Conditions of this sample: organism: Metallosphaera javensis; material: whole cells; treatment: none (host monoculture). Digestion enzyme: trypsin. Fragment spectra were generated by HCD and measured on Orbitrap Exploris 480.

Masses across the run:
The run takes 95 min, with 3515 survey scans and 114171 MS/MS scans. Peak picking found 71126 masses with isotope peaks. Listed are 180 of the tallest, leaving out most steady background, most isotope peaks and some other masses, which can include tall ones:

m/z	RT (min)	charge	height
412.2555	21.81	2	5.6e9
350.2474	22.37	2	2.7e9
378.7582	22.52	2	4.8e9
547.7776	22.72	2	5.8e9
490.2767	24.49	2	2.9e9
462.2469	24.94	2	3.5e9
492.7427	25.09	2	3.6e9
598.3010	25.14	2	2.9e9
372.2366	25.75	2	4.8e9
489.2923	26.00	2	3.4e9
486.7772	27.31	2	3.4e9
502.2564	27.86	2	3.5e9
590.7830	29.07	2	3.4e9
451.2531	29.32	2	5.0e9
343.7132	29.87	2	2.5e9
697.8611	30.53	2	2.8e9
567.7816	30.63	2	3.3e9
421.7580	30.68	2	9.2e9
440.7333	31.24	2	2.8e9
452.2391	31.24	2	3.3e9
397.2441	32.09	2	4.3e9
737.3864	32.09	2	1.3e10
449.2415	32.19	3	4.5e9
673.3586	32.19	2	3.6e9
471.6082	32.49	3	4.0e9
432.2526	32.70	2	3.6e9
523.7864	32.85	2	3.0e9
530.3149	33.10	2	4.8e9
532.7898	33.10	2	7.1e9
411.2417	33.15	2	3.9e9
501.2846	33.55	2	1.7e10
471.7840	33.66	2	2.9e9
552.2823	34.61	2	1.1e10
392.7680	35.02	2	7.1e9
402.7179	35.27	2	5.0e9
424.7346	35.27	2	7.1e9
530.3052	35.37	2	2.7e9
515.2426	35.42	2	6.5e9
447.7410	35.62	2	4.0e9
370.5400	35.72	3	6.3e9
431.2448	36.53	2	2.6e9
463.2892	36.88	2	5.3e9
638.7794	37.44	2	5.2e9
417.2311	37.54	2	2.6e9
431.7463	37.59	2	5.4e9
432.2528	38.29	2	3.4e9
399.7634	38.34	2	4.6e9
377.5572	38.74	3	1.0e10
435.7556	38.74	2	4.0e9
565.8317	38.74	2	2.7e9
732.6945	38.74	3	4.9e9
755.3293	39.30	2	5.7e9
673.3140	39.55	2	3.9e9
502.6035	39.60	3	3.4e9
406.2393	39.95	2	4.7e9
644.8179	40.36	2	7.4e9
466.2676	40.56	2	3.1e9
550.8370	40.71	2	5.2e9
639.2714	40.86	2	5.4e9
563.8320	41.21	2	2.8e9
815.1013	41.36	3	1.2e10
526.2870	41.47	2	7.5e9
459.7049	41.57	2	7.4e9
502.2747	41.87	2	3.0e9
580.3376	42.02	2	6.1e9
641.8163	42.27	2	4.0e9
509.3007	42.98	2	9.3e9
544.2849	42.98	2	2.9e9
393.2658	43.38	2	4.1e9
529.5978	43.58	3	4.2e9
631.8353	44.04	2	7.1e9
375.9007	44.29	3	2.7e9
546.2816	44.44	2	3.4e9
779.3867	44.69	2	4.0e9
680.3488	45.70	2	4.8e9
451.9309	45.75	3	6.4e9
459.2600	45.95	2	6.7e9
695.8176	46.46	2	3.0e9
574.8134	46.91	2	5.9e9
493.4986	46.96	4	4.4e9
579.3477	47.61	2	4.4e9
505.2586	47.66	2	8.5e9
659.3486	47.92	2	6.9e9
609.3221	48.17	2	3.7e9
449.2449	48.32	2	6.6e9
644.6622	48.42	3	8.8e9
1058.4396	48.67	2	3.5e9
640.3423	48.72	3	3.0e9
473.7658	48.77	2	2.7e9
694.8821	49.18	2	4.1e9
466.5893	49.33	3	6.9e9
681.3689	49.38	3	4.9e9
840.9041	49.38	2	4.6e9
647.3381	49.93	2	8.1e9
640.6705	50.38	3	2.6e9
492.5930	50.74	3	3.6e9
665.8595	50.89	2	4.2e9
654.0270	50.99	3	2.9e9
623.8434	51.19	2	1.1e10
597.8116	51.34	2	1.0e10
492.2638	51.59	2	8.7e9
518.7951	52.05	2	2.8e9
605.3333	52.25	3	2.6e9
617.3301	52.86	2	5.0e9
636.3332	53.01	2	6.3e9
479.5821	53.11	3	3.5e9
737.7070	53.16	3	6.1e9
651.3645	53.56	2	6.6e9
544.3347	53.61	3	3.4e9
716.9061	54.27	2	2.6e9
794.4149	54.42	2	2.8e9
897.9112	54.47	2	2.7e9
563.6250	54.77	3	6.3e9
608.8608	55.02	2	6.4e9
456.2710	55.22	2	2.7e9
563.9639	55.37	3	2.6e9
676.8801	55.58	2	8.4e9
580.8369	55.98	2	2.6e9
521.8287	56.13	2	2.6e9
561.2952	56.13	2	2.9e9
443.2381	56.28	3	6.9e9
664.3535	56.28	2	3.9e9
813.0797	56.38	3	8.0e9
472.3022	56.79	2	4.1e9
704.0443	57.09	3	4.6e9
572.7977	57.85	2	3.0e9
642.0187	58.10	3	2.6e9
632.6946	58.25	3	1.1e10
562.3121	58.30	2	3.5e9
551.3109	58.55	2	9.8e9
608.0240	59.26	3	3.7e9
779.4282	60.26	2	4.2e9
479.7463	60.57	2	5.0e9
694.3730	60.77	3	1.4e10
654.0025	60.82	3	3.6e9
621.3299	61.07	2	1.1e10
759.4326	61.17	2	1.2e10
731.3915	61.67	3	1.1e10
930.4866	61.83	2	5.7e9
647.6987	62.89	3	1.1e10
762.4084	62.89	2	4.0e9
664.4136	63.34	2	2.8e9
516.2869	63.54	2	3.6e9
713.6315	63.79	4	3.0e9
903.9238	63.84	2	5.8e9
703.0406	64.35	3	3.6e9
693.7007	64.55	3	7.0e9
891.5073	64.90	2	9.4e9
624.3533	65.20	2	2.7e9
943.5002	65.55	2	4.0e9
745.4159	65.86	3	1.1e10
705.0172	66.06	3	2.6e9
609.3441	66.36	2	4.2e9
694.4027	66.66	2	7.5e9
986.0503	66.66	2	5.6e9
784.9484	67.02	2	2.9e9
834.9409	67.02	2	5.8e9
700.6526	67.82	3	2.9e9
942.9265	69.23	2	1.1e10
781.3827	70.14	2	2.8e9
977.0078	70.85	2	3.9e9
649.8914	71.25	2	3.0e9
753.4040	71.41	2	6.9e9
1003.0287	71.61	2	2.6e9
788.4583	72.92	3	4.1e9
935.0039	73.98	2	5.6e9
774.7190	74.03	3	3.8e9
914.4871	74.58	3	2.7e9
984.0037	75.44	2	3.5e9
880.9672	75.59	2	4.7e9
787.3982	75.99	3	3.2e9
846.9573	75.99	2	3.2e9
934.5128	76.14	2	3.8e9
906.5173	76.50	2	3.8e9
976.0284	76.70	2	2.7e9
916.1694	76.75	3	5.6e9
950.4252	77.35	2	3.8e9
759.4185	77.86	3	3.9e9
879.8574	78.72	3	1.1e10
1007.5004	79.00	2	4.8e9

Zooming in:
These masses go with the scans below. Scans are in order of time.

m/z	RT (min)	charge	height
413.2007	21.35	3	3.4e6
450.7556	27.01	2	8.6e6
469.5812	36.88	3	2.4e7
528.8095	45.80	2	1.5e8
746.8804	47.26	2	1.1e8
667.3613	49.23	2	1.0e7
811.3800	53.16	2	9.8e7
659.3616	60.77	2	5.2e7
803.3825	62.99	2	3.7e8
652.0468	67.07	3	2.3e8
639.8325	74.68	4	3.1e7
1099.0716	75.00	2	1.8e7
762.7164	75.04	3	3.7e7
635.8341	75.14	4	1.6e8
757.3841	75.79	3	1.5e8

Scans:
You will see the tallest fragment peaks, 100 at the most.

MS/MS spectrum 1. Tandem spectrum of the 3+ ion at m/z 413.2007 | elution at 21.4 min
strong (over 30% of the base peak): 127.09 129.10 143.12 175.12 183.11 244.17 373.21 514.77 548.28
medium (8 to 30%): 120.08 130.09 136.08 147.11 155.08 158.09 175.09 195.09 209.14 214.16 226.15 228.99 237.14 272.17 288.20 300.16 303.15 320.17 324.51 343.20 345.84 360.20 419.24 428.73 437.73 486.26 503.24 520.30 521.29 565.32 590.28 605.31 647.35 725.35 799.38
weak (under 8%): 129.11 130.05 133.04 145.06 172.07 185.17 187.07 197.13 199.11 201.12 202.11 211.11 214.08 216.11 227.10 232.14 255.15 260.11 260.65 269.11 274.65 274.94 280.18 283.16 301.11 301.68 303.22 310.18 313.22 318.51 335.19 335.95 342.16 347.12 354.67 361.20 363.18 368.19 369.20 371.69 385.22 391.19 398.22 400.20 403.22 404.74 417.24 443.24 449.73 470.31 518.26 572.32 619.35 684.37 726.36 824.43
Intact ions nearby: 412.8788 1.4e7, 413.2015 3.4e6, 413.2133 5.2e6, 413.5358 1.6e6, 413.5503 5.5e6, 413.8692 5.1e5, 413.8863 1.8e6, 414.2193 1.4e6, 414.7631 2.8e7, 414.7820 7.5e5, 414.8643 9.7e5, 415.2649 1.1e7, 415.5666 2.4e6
Candidate: AMHVGHGEFPR (firm, 99%)
Peak identities: 175.12: y1; 272.17: y2; 419.24: y3; 548.28: y4; 274.65: y4(2+); 605.31: y5; 371.69: y6(2+); 799.38: y7; 400.20: y7(2+); 449.73: y8(2+); 300.16: y8(3+); 518.26: y9(2+); 345.84: y9(3+); 158.09: y1-NH3; 255.15: y2-NH3; 391.19: y7-H2O(2+); 175.09: a2; 120.08: immonium F; 129.11: immonium R

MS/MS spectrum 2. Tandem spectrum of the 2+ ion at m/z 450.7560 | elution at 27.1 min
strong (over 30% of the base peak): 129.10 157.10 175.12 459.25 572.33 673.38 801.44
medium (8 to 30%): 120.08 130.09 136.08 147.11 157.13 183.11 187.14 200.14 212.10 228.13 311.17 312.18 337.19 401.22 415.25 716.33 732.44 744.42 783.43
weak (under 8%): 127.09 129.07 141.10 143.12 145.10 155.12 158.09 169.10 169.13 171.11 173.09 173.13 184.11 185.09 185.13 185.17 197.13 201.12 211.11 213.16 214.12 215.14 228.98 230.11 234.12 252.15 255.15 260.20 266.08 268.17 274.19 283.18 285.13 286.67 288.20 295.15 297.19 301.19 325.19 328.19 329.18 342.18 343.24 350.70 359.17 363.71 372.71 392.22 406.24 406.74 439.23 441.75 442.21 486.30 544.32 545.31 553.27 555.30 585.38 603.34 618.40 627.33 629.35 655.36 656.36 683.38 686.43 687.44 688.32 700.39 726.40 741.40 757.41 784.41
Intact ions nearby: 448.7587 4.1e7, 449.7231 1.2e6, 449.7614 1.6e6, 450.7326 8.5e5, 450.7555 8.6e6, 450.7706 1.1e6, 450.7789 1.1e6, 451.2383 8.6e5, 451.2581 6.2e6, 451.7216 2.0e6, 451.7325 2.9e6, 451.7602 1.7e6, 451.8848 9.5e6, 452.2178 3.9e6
Candidate: VGATIFHR (firm, 99%)
Peak identities: 175.12: y1; 312.18: y2; 459.25: y3; 572.33: y4; 286.67: y4(2+); 673.38: y5; 337.19: y5(2+); 744.42: y6; 372.71: y6(2+); 801.44: y7; 401.22: y7(2+); 157.10: b2; 228.13: b3; 329.18: b4; 158.09: y1-NH3; 295.15: y2-NH3; 555.30: y4-NH3; 328.19: y5-H2O(2+); 783.43: y7-H2O; 784.41: y7-NH3; 392.22: y7-H2O(2+); 311.17: b4-H2O; 129.10: a2; 200.14: a3; 301.19: a4; 441.75: prec-H2O(2+); 129.07: internal GA; 145.10: internal AT-CO; 173.09: internal AT; 187.14: internal TI-CO; 197.13: internal TI-H2O; 212.10: internal GAT-H2O; 215.14: internal TI; 230.11: internal GAT; 120.08: immonium F

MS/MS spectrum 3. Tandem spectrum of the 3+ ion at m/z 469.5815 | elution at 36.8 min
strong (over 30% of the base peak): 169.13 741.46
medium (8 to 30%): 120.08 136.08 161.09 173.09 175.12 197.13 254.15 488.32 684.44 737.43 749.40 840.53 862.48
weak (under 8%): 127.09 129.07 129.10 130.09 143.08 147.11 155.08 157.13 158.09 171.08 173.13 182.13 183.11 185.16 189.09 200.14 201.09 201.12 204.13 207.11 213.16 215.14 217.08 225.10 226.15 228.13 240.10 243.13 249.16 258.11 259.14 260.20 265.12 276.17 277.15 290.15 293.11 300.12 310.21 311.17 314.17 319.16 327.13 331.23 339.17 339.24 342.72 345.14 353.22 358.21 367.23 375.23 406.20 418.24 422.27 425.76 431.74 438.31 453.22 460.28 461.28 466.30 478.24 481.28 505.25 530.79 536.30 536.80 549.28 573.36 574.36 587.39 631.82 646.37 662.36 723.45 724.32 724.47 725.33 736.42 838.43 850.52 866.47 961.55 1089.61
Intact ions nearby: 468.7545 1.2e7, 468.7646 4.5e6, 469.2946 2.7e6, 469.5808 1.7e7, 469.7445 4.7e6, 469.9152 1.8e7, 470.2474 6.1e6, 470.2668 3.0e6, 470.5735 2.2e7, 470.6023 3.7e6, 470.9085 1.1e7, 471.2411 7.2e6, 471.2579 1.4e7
Candidate: TSEQVLSLMKDR (firm, 99%)
Peak identities: 175.12: y1; 290.15: y2; 418.24: y3; 549.28: y4; 662.36: y5; 749.40: y6; 862.48: y7; 431.74: y7(2+); 961.55: y8; 481.28: y8(2+); 1089.61: y9; 189.09: b2; 158.09: y1-NH3; 536.30: y9-H2O(2+); 536.80: y9-NH3(2+); 171.08: b2-H2O; 300.12: b3-H2O; 161.09: a2
Another precursor seems to contribute: AEYLEALK, 2+, precursor 468.75. Ions: 147.11: y1; 201.09: b2; 260.20: y2; 331.23: y3; 460.28: y4; 573.36: y5; 736.42: y6

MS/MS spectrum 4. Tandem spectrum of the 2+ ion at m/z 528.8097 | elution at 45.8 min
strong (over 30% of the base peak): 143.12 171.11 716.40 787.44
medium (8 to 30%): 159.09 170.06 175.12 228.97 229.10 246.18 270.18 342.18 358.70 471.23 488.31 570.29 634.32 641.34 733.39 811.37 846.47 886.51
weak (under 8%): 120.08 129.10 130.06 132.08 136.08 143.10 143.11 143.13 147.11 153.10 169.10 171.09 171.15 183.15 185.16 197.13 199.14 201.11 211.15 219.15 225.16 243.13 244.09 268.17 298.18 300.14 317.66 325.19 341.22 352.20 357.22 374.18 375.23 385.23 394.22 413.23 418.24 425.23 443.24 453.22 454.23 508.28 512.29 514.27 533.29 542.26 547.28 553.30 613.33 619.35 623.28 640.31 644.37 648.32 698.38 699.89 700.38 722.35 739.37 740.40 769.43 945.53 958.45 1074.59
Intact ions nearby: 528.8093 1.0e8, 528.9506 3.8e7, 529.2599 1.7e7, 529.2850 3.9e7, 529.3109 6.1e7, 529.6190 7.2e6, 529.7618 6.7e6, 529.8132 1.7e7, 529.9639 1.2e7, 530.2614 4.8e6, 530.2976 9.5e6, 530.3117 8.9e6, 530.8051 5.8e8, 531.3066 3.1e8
Candidate: AVVAPMLEVK (firm, 99%)
Peak identities: 147.11: y1; 246.18: y2; 375.23: y3; 488.31: y4; 619.35: y5; 716.40: y6; 358.70: y6(2+); 787.44: y7; 394.22: y7(2+); 886.51: y8; 171.11: b2; 270.18: b3; 341.22: b4; 129.10: y1-H2O; 357.22: y3-H2O; 769.43: y7-H2O; 153.10: b2-H2O; 143.12: a2; 169.10: internal AP; 171.15: internal VV-CO; 199.14: internal VV; 201.11: internal PM-CO; 229.10: internal PM; 243.13: internal LE; 268.17: internal VAP; 300.14: internal APM; 342.18: internal PML; 471.23: internal PMLE; 570.29: internal PMLEV

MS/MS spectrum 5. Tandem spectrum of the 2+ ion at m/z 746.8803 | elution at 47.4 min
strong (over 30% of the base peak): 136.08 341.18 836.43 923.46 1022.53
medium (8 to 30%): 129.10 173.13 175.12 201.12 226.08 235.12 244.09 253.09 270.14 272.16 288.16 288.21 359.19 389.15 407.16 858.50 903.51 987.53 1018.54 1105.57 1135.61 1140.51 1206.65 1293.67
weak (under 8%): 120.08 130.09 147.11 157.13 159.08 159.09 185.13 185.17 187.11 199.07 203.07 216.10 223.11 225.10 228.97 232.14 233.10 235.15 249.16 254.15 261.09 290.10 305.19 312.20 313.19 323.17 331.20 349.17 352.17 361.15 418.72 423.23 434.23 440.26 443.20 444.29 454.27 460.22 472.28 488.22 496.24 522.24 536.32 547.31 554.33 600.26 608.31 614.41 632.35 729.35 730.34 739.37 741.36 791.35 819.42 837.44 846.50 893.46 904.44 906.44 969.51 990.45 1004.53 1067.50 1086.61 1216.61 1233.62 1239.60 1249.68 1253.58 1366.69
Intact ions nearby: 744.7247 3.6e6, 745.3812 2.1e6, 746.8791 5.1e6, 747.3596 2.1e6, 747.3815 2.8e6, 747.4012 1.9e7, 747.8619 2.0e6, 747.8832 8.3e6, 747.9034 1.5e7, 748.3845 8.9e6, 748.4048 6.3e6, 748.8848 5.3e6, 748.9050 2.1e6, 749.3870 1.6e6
Candidate: ENYVEPTLIEASK (firm, 99%)
Peak identities: 147.11: y1; 305.19: y3; 434.23: y4; 547.31: y5; 858.50: y8; 987.53: y9; 1086.61: y10; 1249.68: y11; 244.09: b2; 407.16: b3; 129.10: y1-H2O; 130.09: y1-NH3; 288.16: y3-NH3; 969.51: y9-H2O; 226.08: b2-H2O; 389.15: b3-H2O; 488.22: b4-H2O; 216.10: a2; 136.08: immonium Y
Another precursor seems to contribute: SLSAIVSPTVNSYR, 2+, precursor 747.40. Ions: 175.12: y1; 201.12: b2; 359.19: b4; 472.28: b5; 739.37: y6; 836.43: y7; 923.46: y8; 1022.53: y9; 1135.61: y10; 1206.65: y11

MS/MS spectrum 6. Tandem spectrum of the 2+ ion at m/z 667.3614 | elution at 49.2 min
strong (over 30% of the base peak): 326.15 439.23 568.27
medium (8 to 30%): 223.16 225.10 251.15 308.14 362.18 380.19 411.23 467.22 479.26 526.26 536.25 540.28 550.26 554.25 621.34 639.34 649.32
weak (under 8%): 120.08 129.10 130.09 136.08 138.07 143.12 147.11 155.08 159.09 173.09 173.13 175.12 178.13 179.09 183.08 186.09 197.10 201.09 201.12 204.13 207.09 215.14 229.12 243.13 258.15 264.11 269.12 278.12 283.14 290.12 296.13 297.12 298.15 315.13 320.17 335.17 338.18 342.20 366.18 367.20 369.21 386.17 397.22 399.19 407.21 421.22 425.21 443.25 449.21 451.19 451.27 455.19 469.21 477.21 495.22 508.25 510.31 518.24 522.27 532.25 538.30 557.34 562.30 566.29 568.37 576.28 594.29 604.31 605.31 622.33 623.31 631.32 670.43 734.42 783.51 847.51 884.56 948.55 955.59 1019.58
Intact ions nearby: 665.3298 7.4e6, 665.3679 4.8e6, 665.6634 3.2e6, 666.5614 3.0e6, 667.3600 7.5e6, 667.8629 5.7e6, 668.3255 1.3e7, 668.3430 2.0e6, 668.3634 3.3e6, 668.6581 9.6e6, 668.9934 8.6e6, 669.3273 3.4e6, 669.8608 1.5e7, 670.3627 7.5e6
Candidate: EANATLISVM(ox)IR (good, 90%)
Peak identities: 175.12: y1; 621.34: y5; 734.42: y6; 847.51: y7; 948.55: y8; 1019.58: y9; 510.31: y9(2+); 201.09: b2; 315.13: b3; 386.17: b4; 557.34: y5-CH4SO; 604.31: y5-NH3; 670.43: y6-CH4SO; 783.51: y7-CH4SO; 884.56: y8-CH4SO; 955.59: y9-CH4SO; 183.08: b2-H2O; 297.12: b3-H2O; 469.21: b5-H2O; 173.09: a2

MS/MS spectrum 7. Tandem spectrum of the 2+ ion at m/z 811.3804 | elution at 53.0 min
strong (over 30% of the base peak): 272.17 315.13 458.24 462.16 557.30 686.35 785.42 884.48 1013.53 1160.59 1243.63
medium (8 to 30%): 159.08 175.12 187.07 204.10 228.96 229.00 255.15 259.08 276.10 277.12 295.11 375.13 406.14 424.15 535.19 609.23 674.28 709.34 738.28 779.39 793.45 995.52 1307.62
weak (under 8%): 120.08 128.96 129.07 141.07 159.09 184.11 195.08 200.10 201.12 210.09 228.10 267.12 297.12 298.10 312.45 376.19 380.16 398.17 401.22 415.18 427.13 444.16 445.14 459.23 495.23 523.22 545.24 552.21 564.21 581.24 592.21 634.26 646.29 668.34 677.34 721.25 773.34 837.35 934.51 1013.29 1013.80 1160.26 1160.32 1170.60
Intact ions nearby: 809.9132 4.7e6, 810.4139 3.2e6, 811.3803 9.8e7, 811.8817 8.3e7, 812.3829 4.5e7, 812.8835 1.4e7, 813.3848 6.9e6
Candidate: DAQM(ox)FEVVEVGEPR (firm, 99%)
Peak identities: 175.12: y1; 272.17: y2; 401.22: y3; 458.24: y4; 557.30: y5; 686.35: y6; 785.42: y7; 884.48: y8; 1013.53: y9; 1160.59: y10; 1307.62: y11; 187.07: b2; 315.13: b3; 462.16: b4; 609.23: b5; 738.28: b6; 837.35: b7; 255.15: y2-NH3; 995.52: y9-H2O; 1243.63: y11-CH4SO; 709.34: y12-H2O(2+); 297.12: b3-H2O; 298.10: b3-NH3; 398.17: b4-CH4SO; 444.16: b4-H2O; 445.14: b4-NH3; 545.24: b5-CH4SO; 592.21: b5-NH3; 674.28: b6-CH4SO; 721.25: b6-NH3; 773.34: b7-CH4SO; 159.08: a2; 581.24: a5; 779.39: prec-CH4SO(2+); 200.10: internal AQ; 267.12: internal M(ox)F-CO; 276.10: internal QM(ox); 277.12: internal FE; 295.11: internal M(ox)F; 376.19: internal FEV; 406.14: internal M(ox)FE-H2O; 415.18: internal EVGE; 424.15: internal M(ox)FE; 523.22: internal M(ox)FEV; 120.08: immonium F

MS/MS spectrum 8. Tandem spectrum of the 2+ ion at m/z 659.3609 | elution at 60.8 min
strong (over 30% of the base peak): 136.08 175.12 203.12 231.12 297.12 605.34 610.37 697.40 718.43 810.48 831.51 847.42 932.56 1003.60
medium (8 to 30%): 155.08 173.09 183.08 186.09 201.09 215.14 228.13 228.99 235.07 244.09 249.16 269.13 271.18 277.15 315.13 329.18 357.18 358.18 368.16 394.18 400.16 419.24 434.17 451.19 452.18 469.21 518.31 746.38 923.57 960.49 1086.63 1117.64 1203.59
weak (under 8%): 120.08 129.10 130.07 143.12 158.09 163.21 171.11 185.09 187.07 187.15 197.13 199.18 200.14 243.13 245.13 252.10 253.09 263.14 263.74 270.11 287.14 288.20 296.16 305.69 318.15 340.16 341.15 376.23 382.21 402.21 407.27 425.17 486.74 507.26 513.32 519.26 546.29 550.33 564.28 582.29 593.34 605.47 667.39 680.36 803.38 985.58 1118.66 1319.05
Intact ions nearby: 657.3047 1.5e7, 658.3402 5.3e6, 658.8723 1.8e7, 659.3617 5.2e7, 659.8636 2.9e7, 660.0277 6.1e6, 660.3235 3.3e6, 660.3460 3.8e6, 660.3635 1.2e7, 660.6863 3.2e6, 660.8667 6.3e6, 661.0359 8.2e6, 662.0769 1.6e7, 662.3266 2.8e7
Compared with scan 6, this peptide measures about 16.00 Da lighter. The peaks in common include that scan's b2, b3 and y1. Shifted by that mass: scan 6's y5 to 605.34, y6 to 718.43, y7 to 831.51, y8 to 932.56, y9 to 1003.60.
Candidate: EANATLISVMIR (firm, 99%)
Peak identities: 175.12: y1; 288.20: y2; 419.24: y3; 518.31: y4; 605.34: y5; 718.43: y6; 831.51: y7; 932.56: y8; 1003.60: y9; 1117.64: y10; 201.09: b2; 315.13: b3; 158.09: y1-NH3; 271.18: y2-NH3; 402.21: y3-NH3; 985.58: y9-H2O; 183.08: b2-H2O; 297.12: b3-H2O; 368.16: b4-H2O; 469.21: b5-H2O; 582.29: b6-H2O; 173.09: a2; 287.14: a3; 186.09: internal AN; 187.15: internal TL-CO; 197.13: internal TL-H2O; 203.12: internal VM-CO; 215.14: internal TL; 231.12: internal VM; 245.13: internal MI; 318.15: internal SVM

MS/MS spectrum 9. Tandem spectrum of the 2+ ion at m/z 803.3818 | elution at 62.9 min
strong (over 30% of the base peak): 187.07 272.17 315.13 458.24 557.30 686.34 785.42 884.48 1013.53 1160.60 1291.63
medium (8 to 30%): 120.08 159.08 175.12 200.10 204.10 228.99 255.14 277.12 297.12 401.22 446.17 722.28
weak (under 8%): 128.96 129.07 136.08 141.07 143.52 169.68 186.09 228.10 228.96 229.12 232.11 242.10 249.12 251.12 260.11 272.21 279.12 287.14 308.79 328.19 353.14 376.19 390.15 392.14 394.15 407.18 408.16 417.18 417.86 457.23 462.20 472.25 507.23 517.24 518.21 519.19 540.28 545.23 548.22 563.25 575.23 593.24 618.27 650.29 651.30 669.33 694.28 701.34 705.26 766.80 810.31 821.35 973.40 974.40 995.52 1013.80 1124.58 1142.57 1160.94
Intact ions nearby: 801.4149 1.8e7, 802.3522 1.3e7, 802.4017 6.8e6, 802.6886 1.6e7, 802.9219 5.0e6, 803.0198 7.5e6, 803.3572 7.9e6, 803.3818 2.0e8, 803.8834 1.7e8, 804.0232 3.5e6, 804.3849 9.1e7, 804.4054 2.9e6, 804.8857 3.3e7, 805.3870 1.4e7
Against scan 7, this peptide measures about 16.00 Da lighter. The peaks in common include scan 7's y3, y4, y5, y6, y7, y8, y9 and y10. Shifted by that mass: scan 7's b4 to 446.17, b5 to 593.24, b6 to 722.28, b7 to 821.35, y11 to 1291.63.
Candidate: DAQMFEVVEVGEPR (firm, 99%)
Peak identities: 175.12: y1; 272.17: y2; 401.22: y3; 458.24: y4; 557.30: y5; 686.34: y6; 785.42: y7; 884.48: y8; 1013.53: y9; 1160.60: y10; 1291.63: y11; 187.07: b2; 315.13: b3; 446.17: b4; 593.24: b5; 722.28: b6; 821.35: b7; 255.14: y2-NH3; 540.28: y5-NH3; 995.52: y9-H2O; 701.34: y12-H2O(2+); 297.12: b3-H2O; 575.23: b5-H2O; 705.26: b6-NH3; 159.08: a2; 287.14: a3; 694.28: a6; 200.10: internal AQ; 229.12: internal EV; 232.11: internal QM-CO; 249.12: internal FE-CO; 251.12: internal MF-CO; 260.11: internal QM; 277.12: internal FE; 279.12: internal MF; 328.19: internal EVV; 376.19: internal FEV; 390.15: internal MFE-H2O; 407.18: internal QMF; 408.16: internal MFE; 457.23: internal EVVE; 507.23: internal MFEV; 120.08: immonium F

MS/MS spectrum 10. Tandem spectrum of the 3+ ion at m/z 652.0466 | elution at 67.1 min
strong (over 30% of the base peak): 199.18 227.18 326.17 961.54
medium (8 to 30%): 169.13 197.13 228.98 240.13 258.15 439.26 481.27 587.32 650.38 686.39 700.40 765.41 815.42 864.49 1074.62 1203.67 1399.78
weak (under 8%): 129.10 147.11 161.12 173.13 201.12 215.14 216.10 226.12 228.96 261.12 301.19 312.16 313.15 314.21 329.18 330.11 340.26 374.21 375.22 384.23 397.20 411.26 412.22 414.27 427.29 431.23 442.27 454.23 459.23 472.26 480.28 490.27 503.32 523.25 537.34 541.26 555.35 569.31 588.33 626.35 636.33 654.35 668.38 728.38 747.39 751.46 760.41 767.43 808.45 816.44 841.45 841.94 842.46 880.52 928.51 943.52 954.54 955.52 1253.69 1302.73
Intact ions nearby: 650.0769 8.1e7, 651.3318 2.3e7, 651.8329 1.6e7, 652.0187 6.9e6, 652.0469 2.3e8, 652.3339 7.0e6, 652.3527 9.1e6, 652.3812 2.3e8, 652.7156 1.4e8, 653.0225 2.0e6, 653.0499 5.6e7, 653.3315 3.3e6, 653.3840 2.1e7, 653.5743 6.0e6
Candidate: LLLSGAPVEIPVDFKVEK (firm, 99%)
Peak identities: 147.11: y1; 375.22: y3; 503.32: y4; 650.38: y5; 765.41: y6; 864.49: y7; 961.54: y8; 481.27: y8(2+); 1074.62: y9; 1203.67: y10; 1302.73: y11; 1399.78: y12; 700.40: y12(2+); 227.18: b2; 340.26: b3; 427.29: b4; 555.35: b6; 751.46: b8; 880.52: b9; 129.10: y1-H2O; 258.15: y2-H2O; 374.21: y6-H2O(2+); 943.52: y8-H2O; 472.26: y8-H2O(2+); 537.34: b6-H2O; 199.18: a2; 169.13: internal PV-CO; 173.13: internal LS-CO; 197.13: internal PV; 201.12: internal LS; 216.10: internal SGA; 226.12: internal GAP; 312.16: internal PVD; 313.15: internal SGAP; 314.21: internal LLS; 326.17: internal PVE; 329.18: internal LSGA; 439.26: internal PVEI; 490.27: internal VDFK; 587.32: internal PVDFK; 686.39: internal PVDFKV

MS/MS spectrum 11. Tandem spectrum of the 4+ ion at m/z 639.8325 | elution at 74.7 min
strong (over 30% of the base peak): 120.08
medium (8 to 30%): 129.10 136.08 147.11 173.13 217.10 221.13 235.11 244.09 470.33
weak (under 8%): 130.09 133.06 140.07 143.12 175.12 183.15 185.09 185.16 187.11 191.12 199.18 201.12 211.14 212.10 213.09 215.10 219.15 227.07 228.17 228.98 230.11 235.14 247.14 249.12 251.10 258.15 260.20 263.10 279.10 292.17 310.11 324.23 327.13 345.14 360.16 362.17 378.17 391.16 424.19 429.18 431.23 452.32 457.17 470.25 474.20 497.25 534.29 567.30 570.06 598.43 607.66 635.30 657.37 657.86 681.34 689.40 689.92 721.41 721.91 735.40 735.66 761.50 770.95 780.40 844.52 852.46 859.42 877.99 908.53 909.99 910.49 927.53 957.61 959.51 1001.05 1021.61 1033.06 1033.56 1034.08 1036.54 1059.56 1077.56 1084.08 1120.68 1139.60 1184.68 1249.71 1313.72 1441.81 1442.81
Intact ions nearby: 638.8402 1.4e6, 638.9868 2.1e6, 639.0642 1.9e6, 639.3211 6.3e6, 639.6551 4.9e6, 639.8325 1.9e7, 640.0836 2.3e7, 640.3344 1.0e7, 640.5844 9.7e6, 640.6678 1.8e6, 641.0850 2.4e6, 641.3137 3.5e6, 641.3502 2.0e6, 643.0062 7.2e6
Candidate: FDQTFVDYVKEYLM(ox)YKPLIK (firm, 99%)
Peak identities: 147.11: y1; 260.20: y2; 470.33: y4; 598.43: y5; 761.50: y6; 908.53: y7; 1021.61: y8; 1184.68: y9; 1313.72: y10; 657.37: y10(2+); 1441.81: y11; 721.41: y11(2+); 770.95: y12(2+); 909.99: y14(2+); 959.51: y15(2+); 1033.06: y16(2+); 263.10: b2; 391.16: b3; 129.10: y1-H2O; 130.09: y1-NH3; 452.32: y4-H2O; 844.52: y7-CH4SO; 957.61: y8-CH4SO; 1120.68: y9-CH4SO; 1249.71: y10-CH4SO; 877.99: y14-CH4SO(2+); 927.53: y15-CH4SO(2+); 474.20: b4-H2O; 235.11: a2; 183.15: internal PL-CO; 187.11: internal VD-CO; 211.14: internal PL; 212.10: internal QT-H2O; 215.10: internal VD; 219.15: internal FV-CO; 221.13: internal TF-CO; 228.17: internal VK; 230.11: internal QT; 244.09: internal DQ; 247.14: internal FV; 249.12: internal TF; 251.10: internal DY-CO; 258.15: internal KE; 279.10: internal DY; 292.17: internal YK; 324.23: internal PLI; 327.13: internal DQT-H2O; 345.14: internal DQT; 362.17: internal FVD; 378.17: internal VDY; 424.19: internal YLM(ox); 534.29: internal KEYL; 120.08: immonium F; 136.08: immonium Y; 721.91: y11(2+) M+1; 910.49: y14(2+) M+1; 1033.56: y16(2+) M+1; 1442.81: y11 M+1

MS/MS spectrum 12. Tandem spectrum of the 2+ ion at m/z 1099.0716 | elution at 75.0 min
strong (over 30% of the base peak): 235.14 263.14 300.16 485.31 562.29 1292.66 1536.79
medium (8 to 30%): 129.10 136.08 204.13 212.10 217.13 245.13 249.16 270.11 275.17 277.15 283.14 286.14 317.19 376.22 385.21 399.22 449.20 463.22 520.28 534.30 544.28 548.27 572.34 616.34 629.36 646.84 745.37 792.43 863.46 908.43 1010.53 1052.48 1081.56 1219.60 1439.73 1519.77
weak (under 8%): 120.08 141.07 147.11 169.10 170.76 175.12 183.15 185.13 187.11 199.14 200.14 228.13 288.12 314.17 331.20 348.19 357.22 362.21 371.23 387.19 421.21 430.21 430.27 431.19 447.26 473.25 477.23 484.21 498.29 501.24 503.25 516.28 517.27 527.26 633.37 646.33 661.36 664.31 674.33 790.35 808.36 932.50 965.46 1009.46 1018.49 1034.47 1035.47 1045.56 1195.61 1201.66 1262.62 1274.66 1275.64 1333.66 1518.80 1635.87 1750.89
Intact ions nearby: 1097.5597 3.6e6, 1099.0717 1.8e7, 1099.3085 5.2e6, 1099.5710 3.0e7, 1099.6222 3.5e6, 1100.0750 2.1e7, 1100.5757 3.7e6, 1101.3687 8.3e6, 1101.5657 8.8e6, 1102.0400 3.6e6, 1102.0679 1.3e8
Candidate: VYIADVPFPNAFAYGSPIAGK (firm, 99%)
Peak identities: 147.11: y1; 204.13: y2; 275.17: y3; 485.31: y5; 572.34: y6; 629.36: y7; 792.43: y8; 863.46: y9; 1010.53: y10; 1081.56: y11; 1195.61: y12; 1292.66: y13; 646.84: y13(2+); 1439.73: y14; 1536.79: y15; 1635.87: y16; 1750.89: y17; 263.14: b2; 376.22: b3; 447.26: b4; 562.29: b5; 661.36: b6; 129.10: y1-H2O; 187.11: y2-NH3; 371.23: y4-NH3; 1274.66: y13-H2O; 1275.64: y13-NH3; 1519.77: y15-NH3; 245.13: b2-H2O; 544.28: b5-H2O; 235.14: a2; 534.30: a5; 185.13: internal IA; 212.10: internal PN; 249.16: internal YI-CO; 277.15: internal YI; 283.14: internal PNA; 286.14: internal ADV; 300.16: internal IAD; 348.19: internal YIA; 399.22: internal IADV; 430.21: internal FPNA; 463.22: internal YIAD; 527.26: internal PFPNA; 664.31: internal PNAFAY; 674.33: internal PFPNAF; 120.08: immonium F; 136.08: immonium Y

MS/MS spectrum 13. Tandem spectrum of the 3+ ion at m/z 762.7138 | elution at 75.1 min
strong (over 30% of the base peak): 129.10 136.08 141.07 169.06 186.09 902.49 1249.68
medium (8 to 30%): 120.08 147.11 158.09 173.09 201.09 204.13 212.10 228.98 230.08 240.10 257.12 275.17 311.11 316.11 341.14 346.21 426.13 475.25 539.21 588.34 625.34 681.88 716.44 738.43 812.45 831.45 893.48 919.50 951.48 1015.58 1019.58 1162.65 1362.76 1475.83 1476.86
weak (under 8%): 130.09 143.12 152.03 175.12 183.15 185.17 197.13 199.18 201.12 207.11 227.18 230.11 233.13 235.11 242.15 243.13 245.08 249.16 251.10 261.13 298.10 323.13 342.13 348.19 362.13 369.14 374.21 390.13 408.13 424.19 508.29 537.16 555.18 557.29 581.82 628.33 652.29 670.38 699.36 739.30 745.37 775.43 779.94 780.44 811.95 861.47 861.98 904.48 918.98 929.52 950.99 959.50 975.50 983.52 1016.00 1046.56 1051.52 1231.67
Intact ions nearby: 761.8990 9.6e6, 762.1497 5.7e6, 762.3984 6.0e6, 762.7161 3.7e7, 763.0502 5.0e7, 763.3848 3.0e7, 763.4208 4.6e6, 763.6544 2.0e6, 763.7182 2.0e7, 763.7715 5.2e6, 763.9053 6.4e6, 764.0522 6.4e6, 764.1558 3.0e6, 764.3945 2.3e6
Candidate: ANAEDYM(ox)LLSFLADKLEAAGK (firm, 99%)
Peak identities: 147.11: y1; 204.13: y2; 275.17: y3; 346.21: y4; 475.25: y5; 588.34: y6; 716.44: y7; 831.45: y8; 902.49: y9; 1015.58: y10; 508.29: y10(2+); 1162.65: y11; 581.82: y11(2+); 1249.68: y12; 625.34: y12(2+); 1362.76: y13; 681.88: y13(2+); 1475.83: y14; 738.43: y14(2+); 811.95: y15(2+); 893.48: y16(2+); 950.99: y17(2+); 186.09: b2; 257.12: b3; 129.10: y1-H2O; 130.09: y1-NH3; 1231.67: y12-H2O; 169.06: b2-NH3; 240.10: b3-NH3; 369.14: b4-NH3; 158.09: a2; 173.09: internal AE-CO; 199.18: internal LL-CO; 201.09: internal AE; 201.12: internal LS; 207.11: internal SF-CO; 227.18: internal LL; 233.13: internal M(ox)L-CO; 235.11: internal SF; 243.13: internal LE; 245.08: internal ED; 261.13: internal M(ox)L; 298.10: internal AED-H2O; 311.11: internal YM(ox); 316.11: internal AED; 348.19: internal LSF; 374.21: internal M(ox)LL; 424.19: internal YM(ox)L; 426.13: internal DYM(ox); 555.18: internal EDYM(ox); 120.08: immonium F; 136.08: immonium Y; 812.45: y15(2+) M+1; 951.48: y17(2+) M+1

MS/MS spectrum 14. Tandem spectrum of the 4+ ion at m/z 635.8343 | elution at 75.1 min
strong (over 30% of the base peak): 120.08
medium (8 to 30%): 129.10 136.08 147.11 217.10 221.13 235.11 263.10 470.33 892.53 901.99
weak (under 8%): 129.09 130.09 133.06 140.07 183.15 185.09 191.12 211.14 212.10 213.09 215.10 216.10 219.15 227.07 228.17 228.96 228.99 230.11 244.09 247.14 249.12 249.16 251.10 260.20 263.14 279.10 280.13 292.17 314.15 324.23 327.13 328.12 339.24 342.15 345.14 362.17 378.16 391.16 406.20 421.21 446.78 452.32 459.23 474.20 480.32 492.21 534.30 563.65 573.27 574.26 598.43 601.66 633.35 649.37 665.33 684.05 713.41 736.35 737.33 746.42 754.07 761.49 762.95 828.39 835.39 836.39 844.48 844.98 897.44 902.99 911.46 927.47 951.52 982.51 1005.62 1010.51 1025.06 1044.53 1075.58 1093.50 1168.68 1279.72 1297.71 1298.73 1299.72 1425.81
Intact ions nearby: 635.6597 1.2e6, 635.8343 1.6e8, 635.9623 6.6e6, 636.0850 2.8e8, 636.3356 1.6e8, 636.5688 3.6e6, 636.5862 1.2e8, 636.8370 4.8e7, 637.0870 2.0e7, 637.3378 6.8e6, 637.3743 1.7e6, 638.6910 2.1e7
Against scan 11, this peptide measures about 15.99 Da lighter. Shared peaks include that scan's b2, b3, y1, y2, y4, y5 and y6. Moved by the same mass, divided by the ion's charge: scan 11's y7 to 892.53, y8 to 1005.62, y9 to 1168.68, y10 to 1297.71, y10(2+) to 649.37.
Candidate: FDQTFVDYVKEYLMYKPLIK (firm, 99%)
Peak identities: 147.11: y1; 260.20: y2; 470.33: y4; 598.43: y5; 761.49: y6; 892.53: y7; 446.78: y7(2+); 1005.62: y8; 1168.68: y9; 1297.71: y10; 649.37: y10(2+); 1425.81: y11; 713.41: y11(2+); 762.95: y12(2+); 844.48: y13(2+); 901.99: y14(2+); 601.66: y14(3+); 951.52: y15(2+); 1025.06: y16(2+); 1075.58: y17(2+); 263.10: b2; 391.16: b3; 492.21: b4; 129.10: y1-H2O; 130.09: y1-NH3; 452.32: y4-H2O; 1279.72: y10-H2O; 474.20: b4-H2O; 235.11: a2; 183.15: internal PL-CO; 211.14: internal PL; 212.10: internal QT-H2O; 215.10: internal VD; 216.10: internal DQ-CO; 219.15: internal FV-CO; 221.13: internal TF-CO; 228.17: internal VK; 230.11: internal QT; 244.09: internal DQ; 247.14: internal FV; 249.12: internal TF; 251.10: internal DY-CO; 263.14: internal YV; 279.10: internal DY; 292.17: internal YK; 324.23: internal PLI; 327.13: internal DQT-H2O; 339.24: internal KPL; 345.14: internal DQT; 362.17: internal FVD; 378.16: internal VDY; 421.21: internal KEY; 534.30: internal KEYL; 120.08: immonium F; 136.08: immonium Y; 844.98: y13(2+) M+1

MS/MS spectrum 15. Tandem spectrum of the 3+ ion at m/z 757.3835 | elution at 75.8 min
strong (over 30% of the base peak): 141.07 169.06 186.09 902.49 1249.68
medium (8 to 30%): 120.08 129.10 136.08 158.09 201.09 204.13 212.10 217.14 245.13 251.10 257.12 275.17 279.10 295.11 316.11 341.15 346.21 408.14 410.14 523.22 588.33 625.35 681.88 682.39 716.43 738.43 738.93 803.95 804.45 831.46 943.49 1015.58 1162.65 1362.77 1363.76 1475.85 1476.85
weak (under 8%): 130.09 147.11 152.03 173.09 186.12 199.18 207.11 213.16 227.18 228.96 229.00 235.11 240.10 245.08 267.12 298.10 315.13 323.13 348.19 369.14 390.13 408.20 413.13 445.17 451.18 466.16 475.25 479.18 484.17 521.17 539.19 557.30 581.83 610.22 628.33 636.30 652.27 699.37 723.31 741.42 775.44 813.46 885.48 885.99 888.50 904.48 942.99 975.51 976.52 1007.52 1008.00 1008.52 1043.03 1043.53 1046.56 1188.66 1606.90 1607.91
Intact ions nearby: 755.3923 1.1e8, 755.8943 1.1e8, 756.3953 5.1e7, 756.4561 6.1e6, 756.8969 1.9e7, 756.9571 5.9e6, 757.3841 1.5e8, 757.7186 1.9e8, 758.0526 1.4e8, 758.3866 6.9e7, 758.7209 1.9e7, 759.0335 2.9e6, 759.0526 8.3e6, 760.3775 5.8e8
Relative to scan 13, the neutral mass is about 15.99 Da lighter. Shared peaks include scan 13's y11, y11(2+), y12, y12(2+), y13, y13(2+), y14 and y14(2+). Moved by the same mass, divided by the ion's charge: scan 13's y15(2+) to 803.95, y16(2+) to 885.48, y17(2+) to 942.99.
Candidate: ANAEDYMLLSFLADKLEAAGK (firm, 99%)
Peak identities: 147.11: y1; 204.13: y2; 275.17: y3; 346.21: y4; 475.25: y5; 588.33: y6; 716.43: y7; 831.46: y8; 902.49: y9; 1015.58: y10; 1162.65: y11; 581.83: y11(2+); 1249.68: y12; 625.35: y12(2+); 1362.77: y13; 681.88: y13(2+); 1475.85: y14; 738.43: y14(2+); 1606.90: y15; 803.95: y15(2+); 885.48: y16(2+); 942.99: y17(2+); 1007.52: y18(2+); 1043.03: y19(2+); 186.09: b2; 257.12: b3; 129.10: y1-H2O; 130.09: y1-NH3; 186.12: y2-H2O; 169.06: b2-NH3; 240.10: b3-NH3; 369.14: b4-NH3; 484.17: b5-NH3; 158.09: a2; 173.09: internal AE-CO; 199.18: internal LL-CO; 201.09: internal AE; 207.11: internal SF-CO; 217.14: internal ML-CO; 227.18: internal LL; 235.11: internal SF; 245.08: internal ED; 245.13: internal ML; 251.10: internal DY-CO; 267.12: internal YM-CO; 279.10: internal DY; 295.11: internal YM; 298.10: internal AED-H2O; 315.13: internal NAE; 316.11: internal AED; 348.19: internal LSF; 390.13: internal EDY-H2O; 408.14: internal EDY; 408.20: internal YML; 410.14: internal DYM; 479.18: internal AEDY; 523.22: internal DYML; 539.19: internal EDYM; 120.08: immonium F; 136.08: immonium Y; 682.39: y13(2+) M+1; 738.93: y14(2+) M+1; 804.45: y15(2+) M+1; 885.99: y16(2+) M+1; 943.49: y17(2+) M+1; 1043.53: y19(2+) M+1; 1363.76: y13 M+1; 1476.85: y14 M+1; 1607.91: y15 M+1

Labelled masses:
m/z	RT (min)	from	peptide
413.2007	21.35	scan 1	AMHVGHGEFPR
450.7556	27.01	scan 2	VGATIFHR
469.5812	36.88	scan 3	TSEQVLSLMKDR
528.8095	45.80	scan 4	AVVAPMLEVK
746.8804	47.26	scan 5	ENYVEPTLIEASK
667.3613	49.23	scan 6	EANATLISVM(ox)IR
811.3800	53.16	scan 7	DAQM(ox)FEVVEVGEPR
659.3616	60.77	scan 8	EANATLISVMIR
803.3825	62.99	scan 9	DAQMFEVVEVGEPR
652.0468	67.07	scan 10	LLLSGAPVEIPVDFKVEK
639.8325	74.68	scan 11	FDQTFVDYVKEYLM(ox)YKPLIK
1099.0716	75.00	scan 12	VYIADVPFPNAFAYGSPIAGK
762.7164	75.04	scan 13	ANAEDYM(ox)LLSFLADKLEAAGK
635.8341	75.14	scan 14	FDQTFVDYVKEYLMYKPLIK
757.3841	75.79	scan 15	ANAEDYMLLSFLADKLEAAGK